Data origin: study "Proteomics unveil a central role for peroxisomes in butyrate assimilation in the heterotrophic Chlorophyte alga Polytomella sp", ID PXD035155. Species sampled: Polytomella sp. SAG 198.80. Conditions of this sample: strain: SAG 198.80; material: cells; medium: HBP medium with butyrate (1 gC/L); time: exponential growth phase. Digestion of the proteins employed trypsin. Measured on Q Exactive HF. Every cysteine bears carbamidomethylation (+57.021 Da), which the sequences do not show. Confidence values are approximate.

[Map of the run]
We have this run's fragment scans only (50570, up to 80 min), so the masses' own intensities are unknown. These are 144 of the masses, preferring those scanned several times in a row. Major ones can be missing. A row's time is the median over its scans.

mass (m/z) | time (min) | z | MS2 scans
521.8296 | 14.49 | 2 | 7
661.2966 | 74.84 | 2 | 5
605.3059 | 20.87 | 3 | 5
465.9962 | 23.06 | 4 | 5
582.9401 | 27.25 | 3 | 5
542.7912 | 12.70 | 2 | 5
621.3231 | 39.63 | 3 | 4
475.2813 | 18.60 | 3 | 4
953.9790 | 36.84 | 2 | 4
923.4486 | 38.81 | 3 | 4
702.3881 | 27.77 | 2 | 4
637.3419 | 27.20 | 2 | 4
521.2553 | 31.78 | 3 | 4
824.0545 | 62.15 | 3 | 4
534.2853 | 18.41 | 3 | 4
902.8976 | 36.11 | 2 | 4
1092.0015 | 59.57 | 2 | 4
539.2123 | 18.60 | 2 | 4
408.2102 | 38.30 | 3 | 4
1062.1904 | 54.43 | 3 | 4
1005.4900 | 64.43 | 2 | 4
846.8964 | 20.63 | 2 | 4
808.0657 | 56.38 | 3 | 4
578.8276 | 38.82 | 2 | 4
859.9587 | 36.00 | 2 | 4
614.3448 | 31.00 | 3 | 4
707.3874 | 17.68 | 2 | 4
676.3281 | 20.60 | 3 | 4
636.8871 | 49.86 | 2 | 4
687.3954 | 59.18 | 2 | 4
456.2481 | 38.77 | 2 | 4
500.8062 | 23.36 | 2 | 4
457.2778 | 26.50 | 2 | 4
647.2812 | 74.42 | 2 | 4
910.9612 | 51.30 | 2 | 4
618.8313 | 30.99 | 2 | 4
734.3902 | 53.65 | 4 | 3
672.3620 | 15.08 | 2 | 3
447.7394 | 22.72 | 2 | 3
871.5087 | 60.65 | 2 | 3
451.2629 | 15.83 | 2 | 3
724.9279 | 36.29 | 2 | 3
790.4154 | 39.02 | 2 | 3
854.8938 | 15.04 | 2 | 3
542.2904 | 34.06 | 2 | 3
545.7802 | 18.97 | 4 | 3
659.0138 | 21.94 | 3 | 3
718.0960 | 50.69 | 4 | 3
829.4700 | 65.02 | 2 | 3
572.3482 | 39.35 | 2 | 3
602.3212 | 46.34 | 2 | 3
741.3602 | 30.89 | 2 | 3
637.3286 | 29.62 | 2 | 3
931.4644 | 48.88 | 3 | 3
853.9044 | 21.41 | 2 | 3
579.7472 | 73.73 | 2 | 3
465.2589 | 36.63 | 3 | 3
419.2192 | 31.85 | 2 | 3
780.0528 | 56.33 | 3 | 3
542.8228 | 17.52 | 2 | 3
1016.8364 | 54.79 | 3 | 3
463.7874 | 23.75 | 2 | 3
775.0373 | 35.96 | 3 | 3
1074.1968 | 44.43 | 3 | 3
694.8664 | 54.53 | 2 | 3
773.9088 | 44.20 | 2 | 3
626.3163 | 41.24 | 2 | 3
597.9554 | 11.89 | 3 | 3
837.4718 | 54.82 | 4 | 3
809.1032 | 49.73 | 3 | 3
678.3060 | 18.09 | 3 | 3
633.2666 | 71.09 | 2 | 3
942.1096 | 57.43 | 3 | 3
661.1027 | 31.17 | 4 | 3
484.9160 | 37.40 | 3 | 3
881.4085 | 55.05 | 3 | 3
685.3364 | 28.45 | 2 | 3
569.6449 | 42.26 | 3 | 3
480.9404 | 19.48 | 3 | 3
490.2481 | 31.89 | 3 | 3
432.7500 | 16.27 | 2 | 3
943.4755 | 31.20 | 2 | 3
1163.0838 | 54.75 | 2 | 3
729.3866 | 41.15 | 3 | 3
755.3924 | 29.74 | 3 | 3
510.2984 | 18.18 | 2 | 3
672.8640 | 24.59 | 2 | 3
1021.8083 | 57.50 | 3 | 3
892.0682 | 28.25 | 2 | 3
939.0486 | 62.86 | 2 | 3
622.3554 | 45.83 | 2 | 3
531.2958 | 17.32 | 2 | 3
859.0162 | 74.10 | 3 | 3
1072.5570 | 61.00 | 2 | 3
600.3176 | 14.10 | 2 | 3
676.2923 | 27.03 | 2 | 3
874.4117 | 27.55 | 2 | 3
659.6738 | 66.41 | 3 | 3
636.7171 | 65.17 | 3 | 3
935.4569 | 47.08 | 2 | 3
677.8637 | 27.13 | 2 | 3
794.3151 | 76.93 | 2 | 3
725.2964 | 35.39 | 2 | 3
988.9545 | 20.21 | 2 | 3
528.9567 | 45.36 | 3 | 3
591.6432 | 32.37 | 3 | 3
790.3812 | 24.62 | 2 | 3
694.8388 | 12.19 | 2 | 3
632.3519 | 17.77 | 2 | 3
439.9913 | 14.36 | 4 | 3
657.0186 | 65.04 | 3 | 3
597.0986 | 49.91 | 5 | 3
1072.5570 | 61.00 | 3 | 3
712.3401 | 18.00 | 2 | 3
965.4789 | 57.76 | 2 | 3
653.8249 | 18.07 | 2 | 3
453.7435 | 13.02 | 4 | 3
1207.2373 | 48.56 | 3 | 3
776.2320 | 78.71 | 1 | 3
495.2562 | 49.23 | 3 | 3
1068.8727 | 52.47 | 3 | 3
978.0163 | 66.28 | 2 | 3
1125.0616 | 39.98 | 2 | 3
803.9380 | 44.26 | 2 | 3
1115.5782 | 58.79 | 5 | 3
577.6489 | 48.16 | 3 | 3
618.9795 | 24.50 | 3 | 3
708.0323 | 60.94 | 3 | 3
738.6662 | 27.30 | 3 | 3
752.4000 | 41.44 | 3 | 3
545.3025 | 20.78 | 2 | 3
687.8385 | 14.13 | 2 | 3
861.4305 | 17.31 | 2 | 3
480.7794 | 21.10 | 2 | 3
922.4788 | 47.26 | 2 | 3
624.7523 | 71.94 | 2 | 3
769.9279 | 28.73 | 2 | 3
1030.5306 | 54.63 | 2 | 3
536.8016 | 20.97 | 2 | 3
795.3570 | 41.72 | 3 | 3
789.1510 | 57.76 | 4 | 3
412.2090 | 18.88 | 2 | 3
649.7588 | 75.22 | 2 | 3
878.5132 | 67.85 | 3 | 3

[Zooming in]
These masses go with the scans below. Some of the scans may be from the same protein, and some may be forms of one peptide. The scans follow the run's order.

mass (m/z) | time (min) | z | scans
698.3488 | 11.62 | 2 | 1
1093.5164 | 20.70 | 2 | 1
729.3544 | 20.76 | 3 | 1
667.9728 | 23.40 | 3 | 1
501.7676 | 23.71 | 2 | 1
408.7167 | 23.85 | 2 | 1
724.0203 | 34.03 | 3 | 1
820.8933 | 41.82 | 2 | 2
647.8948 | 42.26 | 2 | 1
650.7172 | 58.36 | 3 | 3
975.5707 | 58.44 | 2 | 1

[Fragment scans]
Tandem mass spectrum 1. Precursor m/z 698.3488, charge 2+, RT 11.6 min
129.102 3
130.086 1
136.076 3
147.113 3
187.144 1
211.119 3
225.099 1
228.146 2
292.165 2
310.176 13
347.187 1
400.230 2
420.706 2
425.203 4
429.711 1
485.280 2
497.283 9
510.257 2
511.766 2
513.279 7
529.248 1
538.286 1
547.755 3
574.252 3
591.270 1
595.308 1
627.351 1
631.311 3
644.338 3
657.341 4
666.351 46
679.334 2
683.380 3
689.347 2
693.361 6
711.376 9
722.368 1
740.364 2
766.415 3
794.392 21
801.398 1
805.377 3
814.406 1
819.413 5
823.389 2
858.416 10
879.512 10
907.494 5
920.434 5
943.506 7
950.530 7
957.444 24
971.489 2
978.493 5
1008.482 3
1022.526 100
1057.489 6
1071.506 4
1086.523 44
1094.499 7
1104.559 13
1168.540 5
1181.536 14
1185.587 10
Top candidate: ARPSTPTM[Oxidation]LDYK
Certainty: 0.99
Next best: none found
Source protein: Phosphoserine aminotransferase (PPAR00522_LOCUS22059, A0A7S0VRF6, Polytomella parva)
Marked peaks: 129.102: y1-H2O+; 130.086: y1-NH3+; 136.076: imm. Y; 147.113: y1+; 211.119: b2-NH3+; 228.146: b2+; 292.165: y2-H2O+; 310.176: y2+; 347.187: b7-H2O++; 420.706: b8-H2O++; 425.203: y3+; 429.711: b8++; 485.280: a5+; 513.279: b5+; 538.286: y4+; 574.252: int PTM[Oxidation]LD; 666.351: p-CH4SO++; 683.380: a7+; 689.347: p-H2O++; 693.361: b7-H2O+; 711.376: b7+; 722.368: y6-CH4SO+; 858.416: b8+; 907.494: b9-CH4SO+; 943.506: a9+; 971.489: b9+; 1022.526: b10-CH4SO+; 1071.506: y9+; 1086.523: b10+; 1104.559: y10-CH4SO+; 1185.587: b11-CH4SO+

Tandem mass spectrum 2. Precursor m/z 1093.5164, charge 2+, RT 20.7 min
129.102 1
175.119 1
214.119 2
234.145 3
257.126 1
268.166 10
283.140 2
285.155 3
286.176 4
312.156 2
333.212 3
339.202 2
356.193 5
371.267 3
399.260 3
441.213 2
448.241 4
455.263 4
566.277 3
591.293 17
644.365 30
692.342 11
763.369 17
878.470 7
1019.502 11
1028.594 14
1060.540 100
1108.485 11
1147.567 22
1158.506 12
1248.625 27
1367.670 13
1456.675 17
Top candidate: ATLIADM[Oxidation]SSNFCSKPVDVSK
Certainty: 0.90
Next best: none found
Source protein: Phosphoserine aminotransferase (PPAR00522_LOCUS22059, A0A7S0VRF6, Polytomella parva)
Marked peaks: 129.102: y1-H2O+; 234.145: y2+; 268.166: b3-H2O+; 286.176: b3+; 312.156: int PVD; 333.212: y3+; 371.267: a4+; 399.260: b4+; 448.241: y4+; 644.365: y6+; 1019.502: y9+; 1367.670: y12+

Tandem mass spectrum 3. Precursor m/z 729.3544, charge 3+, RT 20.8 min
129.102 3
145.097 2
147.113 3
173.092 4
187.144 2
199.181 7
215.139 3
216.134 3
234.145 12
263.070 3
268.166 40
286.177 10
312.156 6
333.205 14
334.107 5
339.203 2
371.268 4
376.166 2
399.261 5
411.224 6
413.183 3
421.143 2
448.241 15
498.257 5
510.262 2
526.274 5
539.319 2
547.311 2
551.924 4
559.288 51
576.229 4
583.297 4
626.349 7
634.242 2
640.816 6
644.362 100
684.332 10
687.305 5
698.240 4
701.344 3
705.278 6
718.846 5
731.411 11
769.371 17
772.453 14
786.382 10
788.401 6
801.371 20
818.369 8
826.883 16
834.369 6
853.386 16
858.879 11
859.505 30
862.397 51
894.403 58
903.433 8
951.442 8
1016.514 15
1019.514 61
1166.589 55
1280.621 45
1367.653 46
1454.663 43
The same neutral mass as scan 2, in a different charge state and at about the same time. The peaks in common include that scan's b3+, b4+, y2+, y4+, y6+, y9+ and y12+.
Top candidate: ATLIADM[Oxidation]SSNFCSKPVDVSK
Certainty: 0.99
Next best: none found
Source protein: Phosphoserine aminotransferase (PPAR00522_LOCUS22059, A0A7S0VRF6, Polytomella parva)
Marked peaks: 129.102: y1-H2O+; 145.097: a2+; 147.113: y1+; 173.092: b2+; 187.144: int TL-CO; 215.139: int TL; 216.134: y2-H2O+; 234.145: y2+; 263.070: int DM[Oxidation]; 268.166: b3-H2O+; 286.177: b3+; 312.156: int PVD; 334.107: int ADM[Oxidation]; 371.268: a4+; 376.166: int CSK; 399.261: b4+; 411.224: int PVDV; 448.241: y4+; 498.257: int PVDVS; 510.262: y9++; 547.311: y5+; 626.349: y6-H2O+; 640.816: y11++; 644.362: y6+; 684.332: y12++; 718.846: y13-H2O++; 769.371: y14-CH4SO++; 772.453: y7+; 801.371: y14++; 826.883: y15-CH4SO++; 858.879: y15++; 859.505: y8+; 862.397: y16-CH4SO++; 894.403: y16++; 1019.514: y9+; 1166.589: y10+; 1280.621: y11+; 1367.653: y12+

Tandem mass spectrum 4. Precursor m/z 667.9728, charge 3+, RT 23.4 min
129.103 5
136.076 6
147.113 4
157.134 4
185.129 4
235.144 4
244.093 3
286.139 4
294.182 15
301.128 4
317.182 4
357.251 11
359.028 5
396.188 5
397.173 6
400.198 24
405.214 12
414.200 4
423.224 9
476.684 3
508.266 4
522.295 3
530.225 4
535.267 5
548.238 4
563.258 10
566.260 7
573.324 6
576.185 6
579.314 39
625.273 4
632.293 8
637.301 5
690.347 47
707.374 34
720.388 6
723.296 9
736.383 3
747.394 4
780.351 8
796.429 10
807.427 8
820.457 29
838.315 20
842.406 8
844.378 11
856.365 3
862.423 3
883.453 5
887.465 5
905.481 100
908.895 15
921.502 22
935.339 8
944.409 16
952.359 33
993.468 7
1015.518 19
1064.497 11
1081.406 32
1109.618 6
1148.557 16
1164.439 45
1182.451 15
Top candidate: YVHYCDNETIQGVEFK
Certainty: 0.99
Next best: none found
Source protein: Phosphoserine aminotransferase (PPAR00522_LOCUS22059, A0A7S0VRF6, Polytomella parva)
Marked peaks: 129.103: y1-H2O+; 136.076: imm. Y; 147.113: y1+; 235.144: a2+; 244.093: int NE; 286.139: int GVE; 294.182: y2+; 301.128: int HY; 400.198: b3+; 405.214: y3-H2O+; 414.200: int QGVE; 423.224: y3+; 476.684: b7++; 522.295: y4+; 535.267: a4+; 563.258: b4+; 576.185: int HYCD; 579.314: y5+; 690.347: y6-NH3+; 707.374: y6+; 723.296: b5+; 820.457: y7+; 838.315: b6+; 921.502: y8+; 935.339: b7-NH3+; 952.359: b7+; 1081.406: b8+; 1164.439: b9-H2O+; 1182.451: b9+

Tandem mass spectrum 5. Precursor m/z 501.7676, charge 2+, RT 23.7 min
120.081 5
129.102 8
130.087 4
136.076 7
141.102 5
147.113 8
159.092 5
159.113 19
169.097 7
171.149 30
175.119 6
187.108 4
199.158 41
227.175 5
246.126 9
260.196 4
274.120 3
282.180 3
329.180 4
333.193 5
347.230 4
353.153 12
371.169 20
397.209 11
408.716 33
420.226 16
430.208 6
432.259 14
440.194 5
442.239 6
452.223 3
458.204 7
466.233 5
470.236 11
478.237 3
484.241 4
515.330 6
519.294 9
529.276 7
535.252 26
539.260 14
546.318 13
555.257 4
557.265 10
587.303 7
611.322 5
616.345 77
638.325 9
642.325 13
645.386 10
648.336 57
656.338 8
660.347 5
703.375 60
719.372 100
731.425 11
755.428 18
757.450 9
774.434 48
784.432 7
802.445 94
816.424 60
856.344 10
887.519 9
Top candidate: SVPAIDSWK
Certainty: 0.99
Next best: none found
Source protein: Phosphoserine aminotransferase (PPAR00522_LOCUS22059, A0A7S0VRF6, Polytomella parva)
Marked peaks: 129.102: y1-H2O+; 130.087: y1-NH3+; 147.113: y1+; 159.092: imm. W; 159.113: a2+; 169.097: b2-H2O+; 187.108: b2+; 282.180: int PAI; 333.193: y2+; 397.209: int PAID; 408.716: y7++; 420.226: y3+; 484.241: int PAIDS; 535.252: y4+; 648.336: y5+; 719.372: y6+; 816.424: y7+

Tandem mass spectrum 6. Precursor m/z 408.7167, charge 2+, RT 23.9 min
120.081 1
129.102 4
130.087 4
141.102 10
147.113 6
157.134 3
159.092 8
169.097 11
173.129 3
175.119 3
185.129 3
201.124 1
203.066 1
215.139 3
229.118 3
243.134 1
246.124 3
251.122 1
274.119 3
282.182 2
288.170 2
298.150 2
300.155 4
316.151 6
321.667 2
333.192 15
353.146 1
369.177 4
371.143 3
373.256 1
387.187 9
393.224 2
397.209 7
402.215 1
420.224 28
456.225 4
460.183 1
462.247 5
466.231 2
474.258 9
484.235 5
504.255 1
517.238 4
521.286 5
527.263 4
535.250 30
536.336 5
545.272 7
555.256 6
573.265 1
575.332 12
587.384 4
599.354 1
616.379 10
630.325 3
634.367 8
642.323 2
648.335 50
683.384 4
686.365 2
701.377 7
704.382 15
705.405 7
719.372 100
Against scan 5, the neutral mass is about 186.10 Da lighter. Shared peaks include scan 5's y1+, y2+, y3+, y4+, y5+ and y6+.
Top candidate: PAIDSWK
Certainty: 0.99
Next best: none found
Source protein: Phosphoserine aminotransferase (PPAR00522_LOCUS22059, A0A7S0VRF6, Polytomella parva)
Marked peaks: 129.102: y1-H2O+; 130.087: y1-NH3+; 141.102: a2+; 147.113: y1+; 157.134: int AI-CO; 159.092: imm. W; 169.097: b2+; 185.129: int AI; 201.124: int ID-CO; 203.066: int DS; 229.118: int ID; 246.124: int SW-CO; 274.119: int SW; 282.182: b3+; 300.155: int AID; 316.151: int IDS; 333.192: y2+; 387.187: int AIDS; 397.209: b4+; 402.215: y3-H2O+; 420.224: y3+; 466.231: b5-H2O+; 484.235: b5+; 517.238: y4-H2O+; 535.250: y4+; 630.325: y5-H2O+; 648.335: y5+; 719.372: y6+

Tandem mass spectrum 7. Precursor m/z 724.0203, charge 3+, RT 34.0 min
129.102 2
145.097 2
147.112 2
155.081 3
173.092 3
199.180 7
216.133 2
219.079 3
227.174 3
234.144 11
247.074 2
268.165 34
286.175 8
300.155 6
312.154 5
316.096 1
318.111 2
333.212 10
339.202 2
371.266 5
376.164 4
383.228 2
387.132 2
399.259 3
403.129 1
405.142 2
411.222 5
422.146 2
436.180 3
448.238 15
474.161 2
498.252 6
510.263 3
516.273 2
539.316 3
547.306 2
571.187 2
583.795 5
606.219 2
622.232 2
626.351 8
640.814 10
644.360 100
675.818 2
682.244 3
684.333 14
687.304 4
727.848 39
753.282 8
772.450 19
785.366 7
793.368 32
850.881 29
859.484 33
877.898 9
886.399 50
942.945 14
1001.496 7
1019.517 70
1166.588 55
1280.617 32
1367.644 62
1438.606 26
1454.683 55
Against scan 2, the neutral mass is about 15.98 Da lighter. The peaks in common include that scan's b3+, b4+, y2+, y3+, y4+, y6+ and y9+.
Top candidate: ATLIADMSSNFCSKPVDVSK
Certainty: 0.99
Next best: none found
Source protein: Phosphoserine aminotransferase (PPAR00522_LOCUS22059, A0A7S0VRF6, Polytomella parva)
Marked peaks: 129.102: y1-H2O+; 145.097: a2+; 147.112: y1+; 155.081: b2-H2O+; 173.092: b2+; 199.180: int LI-CO; 216.133: y2-H2O+; 219.079: int MS; 227.174: int LI; 234.144: y2+; 247.074: int DM; 268.165: b3-H2O+; 286.175: b3+; 300.155: int IAD; 312.154: int PVD; 318.111: int ADM; 333.212: y3+; 371.266: a4+; 376.164: int CSK; 399.259: b4+; 405.142: int ADMS; 411.222: int PVDV; 422.146: int NFC; 436.180: int SSNF; 448.238: y4+; 498.252: int PVDVS; 510.263: y9++; 547.306: y5+; 583.795: y10++; 626.351: y6-H2O+; 640.814: y11++; 644.360: y6+; 675.818: y12-NH3++; 684.333: y12++; 727.848: y13++; 772.450: y7+; 793.368: y14++; 850.881: y15++; 859.484: y8+; 886.399: y16++; 942.945: y17++; 1001.496: y9-H2O+; 1019.517: y9+; 1166.588: y10+; 1280.617: y11+; 1454.683: y13+

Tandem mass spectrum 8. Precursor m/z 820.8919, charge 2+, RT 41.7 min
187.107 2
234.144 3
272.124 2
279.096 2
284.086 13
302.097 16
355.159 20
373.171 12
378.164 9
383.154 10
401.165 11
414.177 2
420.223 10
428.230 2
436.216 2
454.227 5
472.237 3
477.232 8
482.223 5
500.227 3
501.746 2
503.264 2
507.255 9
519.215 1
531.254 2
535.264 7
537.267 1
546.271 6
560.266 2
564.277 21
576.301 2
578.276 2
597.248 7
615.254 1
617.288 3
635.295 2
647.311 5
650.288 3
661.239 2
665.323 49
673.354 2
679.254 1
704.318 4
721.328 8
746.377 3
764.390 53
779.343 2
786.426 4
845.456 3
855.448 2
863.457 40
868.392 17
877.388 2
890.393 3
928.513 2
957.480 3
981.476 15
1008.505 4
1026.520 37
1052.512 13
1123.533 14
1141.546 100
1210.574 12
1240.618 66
Top candidate: EGDVVDYVVTGSWSK
Certainty: 0.99
Next best: none found
Source protein: Phosphoserine aminotransferase (PPAR00522_LOCUS22059, A0A7S0VRF6, Polytomella parva)
Marked peaks: 234.144: y2+; 272.124: int GDV; 279.096: int DY; 284.086: b3-H2O+; 302.097: b3+; 373.171: a4+; 378.164: int VDY; 383.154: b4-H2O+; 401.165: b4+; 420.223: y3+; 477.232: int VVDY; 482.223: b5-H2O+; 507.255: y4+; 564.277: y5+; 597.248: b6-H2O+; 615.254: b6+; 647.311: y6-H2O+; 665.323: y6+; 746.377: y7-H2O+; 764.390: y7+; 845.456: y8-H2O+; 863.457: y8+; 877.388: b8+; 1008.505: y9-H2O+; 1026.520: y9+; 1123.533: y10-H2O+; 1141.546: y10+; 1240.618: y11+

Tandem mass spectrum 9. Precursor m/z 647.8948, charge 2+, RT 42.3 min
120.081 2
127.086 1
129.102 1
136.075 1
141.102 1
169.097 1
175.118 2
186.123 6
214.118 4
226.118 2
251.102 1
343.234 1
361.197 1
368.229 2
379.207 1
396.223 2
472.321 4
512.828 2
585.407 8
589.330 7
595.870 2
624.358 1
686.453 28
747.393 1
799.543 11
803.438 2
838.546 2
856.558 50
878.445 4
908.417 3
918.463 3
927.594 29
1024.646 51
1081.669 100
Top candidate: NVGPAGLTIAIIR
Certainty: 0.99
Next best: none found
Source protein: Phosphoserine aminotransferase (PPAR00522_LOCUS22059, A0A7S0VRF6, Polytomella parva)
Marked peaks: 141.102: int PA-CO; 169.097: int PA; 175.118: y1+; 186.123: a2+; 214.118: b2+; 226.118: int GPA; 472.321: y4+; 512.828: y10++; 585.407: y5+; 686.453: y6+; 799.543: y7+; 838.546: y8-H2O+; 856.558: y8+; 927.594: y9+; 1024.646: y10+; 1081.669: y11+

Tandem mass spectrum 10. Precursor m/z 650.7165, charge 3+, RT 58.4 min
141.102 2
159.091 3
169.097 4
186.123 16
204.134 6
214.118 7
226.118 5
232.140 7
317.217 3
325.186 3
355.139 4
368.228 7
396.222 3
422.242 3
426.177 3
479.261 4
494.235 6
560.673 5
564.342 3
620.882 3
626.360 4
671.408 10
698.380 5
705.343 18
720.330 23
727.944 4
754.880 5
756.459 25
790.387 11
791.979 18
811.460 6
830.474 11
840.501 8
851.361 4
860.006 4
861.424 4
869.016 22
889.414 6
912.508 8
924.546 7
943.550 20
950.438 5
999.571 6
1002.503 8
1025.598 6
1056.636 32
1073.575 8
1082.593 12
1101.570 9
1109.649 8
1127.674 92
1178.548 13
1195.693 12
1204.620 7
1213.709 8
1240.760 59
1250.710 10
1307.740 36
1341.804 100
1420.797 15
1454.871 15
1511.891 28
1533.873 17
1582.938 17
Against scan 9, this peptide measures about 655.35 Da heavier. The peaks in common include that scan's b2+. Shifted by that mass: scan 9's y1+ to 830.474 (y7+ here), y4+ to 1127.674 (y10+ here), y5+ to 1240.760 (y11+ here), y6+ to 1341.804 (y12+ here), y7+ to 1454.871 (y13+ here).
Top candidate: NVGPAGLTIAIIREDLIGK
Certainty: 0.99
Next best: none found
Source protein: Phosphoserine aminotransferase (PPAR00522_LOCUS22059, A0A7S0VRF6, Polytomella parva)
Marked peaks: 141.102: int PA-CO; 169.097: int PA; 186.123: a2+; 204.134: y2+; 214.118: b2+; 226.118: int GPA; 317.217: y3+; 325.186: int VGPA; 560.673: y16+++; 564.342: y10++; 620.882: y11++; 671.408: y12++; 727.944: y13++; 756.459: y14++; 791.979: y15++; 830.474: y7+; 840.501: y16++; 860.006: y17-H2O++; 869.016: y17++; 943.550: y8+; 1056.636: y9+; 1109.649: y10-H2O+; 1127.674: y10+; 1240.760: y11+; 1341.804: y12+; 1454.871: y13+; 1511.891: y14+; 1582.938: y15+

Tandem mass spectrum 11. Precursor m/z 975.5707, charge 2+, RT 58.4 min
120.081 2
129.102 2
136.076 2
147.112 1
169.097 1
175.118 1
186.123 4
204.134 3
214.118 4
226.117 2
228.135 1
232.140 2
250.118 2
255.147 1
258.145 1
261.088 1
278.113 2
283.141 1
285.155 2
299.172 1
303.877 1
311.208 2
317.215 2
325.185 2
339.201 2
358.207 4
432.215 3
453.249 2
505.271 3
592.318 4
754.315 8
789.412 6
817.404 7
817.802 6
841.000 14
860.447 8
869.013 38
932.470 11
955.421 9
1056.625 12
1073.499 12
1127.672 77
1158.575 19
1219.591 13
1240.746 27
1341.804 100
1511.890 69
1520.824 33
The same neutral mass as scan 10, at another charge and at about the same time. The peaks in common include scan 10's y2+, y3+, y9+, y10+, y11+, y12+, y14+ and y17++.
Top candidate: NVGPAGLTIAIIREDLIGK
Certainty: 0.99
Next best: none found
Source protein: Phosphoserine aminotransferase (PPAR00522_LOCUS22059, A0A7S0VRF6, Polytomella parva)
Marked peaks: 129.102: y1-H2O+; 147.112: y1+; 169.097: int PA; 186.123: a2+; 204.134: y2+; 214.118: b2+; 226.117: int GPA; 317.215: y3+; 325.185: int VGPA; 339.201: int PAGL; 592.318: b7-NH3+; 869.013: y17++; 1056.625: y9+; 1127.672: y10+; 1240.746: y11+; 1341.804: y12+; 1511.890: y14+; 1520.824: b15+

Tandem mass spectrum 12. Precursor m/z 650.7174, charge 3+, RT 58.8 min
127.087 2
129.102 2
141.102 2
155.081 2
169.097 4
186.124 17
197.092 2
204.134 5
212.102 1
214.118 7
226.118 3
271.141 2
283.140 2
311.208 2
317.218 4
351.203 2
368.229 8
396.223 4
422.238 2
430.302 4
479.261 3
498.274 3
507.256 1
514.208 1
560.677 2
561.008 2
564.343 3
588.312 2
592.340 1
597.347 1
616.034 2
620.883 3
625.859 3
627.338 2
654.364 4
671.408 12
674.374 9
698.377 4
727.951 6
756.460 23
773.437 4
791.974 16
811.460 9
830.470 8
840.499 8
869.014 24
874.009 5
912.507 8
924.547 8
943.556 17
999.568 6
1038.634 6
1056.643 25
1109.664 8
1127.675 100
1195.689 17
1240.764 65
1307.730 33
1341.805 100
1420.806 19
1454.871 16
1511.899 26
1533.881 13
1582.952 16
Same precursor as scan 10 and at about the same time. Recurring here: scan 10's y12++, y13++, y14+, y14++, y15+, y15++, y16++ and y17++.
Top candidate: NVGPAGLTIAIIREDLIGK
Certainty: 0.99
Next best: none found
Source protein: Phosphoserine aminotransferase (PPAR00522_LOCUS22059, A0A7S0VRF6, Polytomella parva)
Marked peaks: 127.087: int GP-CO; 129.102: y1-H2O+; 141.102: int PA-CO; 155.081: int GP; 169.097: int PA; 186.124: a2+; 197.092: b2-NH3+; 204.134: y2+; 214.118: b2+; 226.118: int GPA; 271.141: b3+; 283.140: int GPAG; 317.218: y3+; 430.302: y4+; 564.343: y10++; 620.883: y11++; 671.408: y12++; 674.374: y6+; 727.951: y13++; 756.460: y14++; 791.974: y15++; 830.470: y7+; 840.499: y16++; 869.014: y17++; 874.009: b17++; 943.556: y8+; 1038.634: y9-H2O+; 1056.643: y9+; 1109.664: y10-H2O+; 1127.675: y10+; 1240.764: y11+; 1341.805: y12+; 1511.899: y14+; 1582.952: y15+

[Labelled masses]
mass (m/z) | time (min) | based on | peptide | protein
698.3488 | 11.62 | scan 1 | ARPSTPTM[Oxidation]LDYK | Phosphoserine aminotransferase (A0A7S0VRF6)
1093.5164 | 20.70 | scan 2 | ATLIADM[Oxidation]SSNFCSKPVDVSK | Phosphoserine aminotransferase (A0A7S0VRF6)
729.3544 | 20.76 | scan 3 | ATLIADM[Oxidation]SSNFCSKPVDVSK | Phosphoserine aminotransferase (A0A7S0VRF6)
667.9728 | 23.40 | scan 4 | YVHYCDNETIQGVEFK | Phosphoserine aminotransferase (A0A7S0VRF6)
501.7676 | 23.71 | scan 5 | SVPAIDSWK | Phosphoserine aminotransferase (A0A7S0VRF6)
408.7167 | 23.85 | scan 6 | PAIDSWK | Phosphoserine aminotransferase (A0A7S0VRF6)
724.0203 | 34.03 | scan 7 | ATLIADMSSNFCSKPVDVSK | Phosphoserine aminotransferase (A0A7S0VRF6)
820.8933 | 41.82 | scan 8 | EGDVVDYVVTGSWSK | Phosphoserine aminotransferase (A0A7S0VRF6)
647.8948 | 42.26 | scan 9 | NVGPAGLTIAIIR | Phosphoserine aminotransferase (A0A7S0VRF6)
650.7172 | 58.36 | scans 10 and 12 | NVGPAGLTIAIIREDLIGK | Phosphoserine aminotransferase (A0A7S0VRF6)
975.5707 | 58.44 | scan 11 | NVGPAGLTIAIIREDLIGK | Phosphoserine aminotransferase (A0A7S0VRF6)

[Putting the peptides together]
- Scans 1, 2, 3, 4, 5, 6, 7, 8, 9, 10, 11 and 12: 8 peptides of Phosphoserine aminotransferase (PPAR00522_LOCUS22059, A0A7S0VRF6, Polytomella parva). These scans cover residues 124-138, 160-168, 175-190, 197-216 and 227-257 of its 392 residues.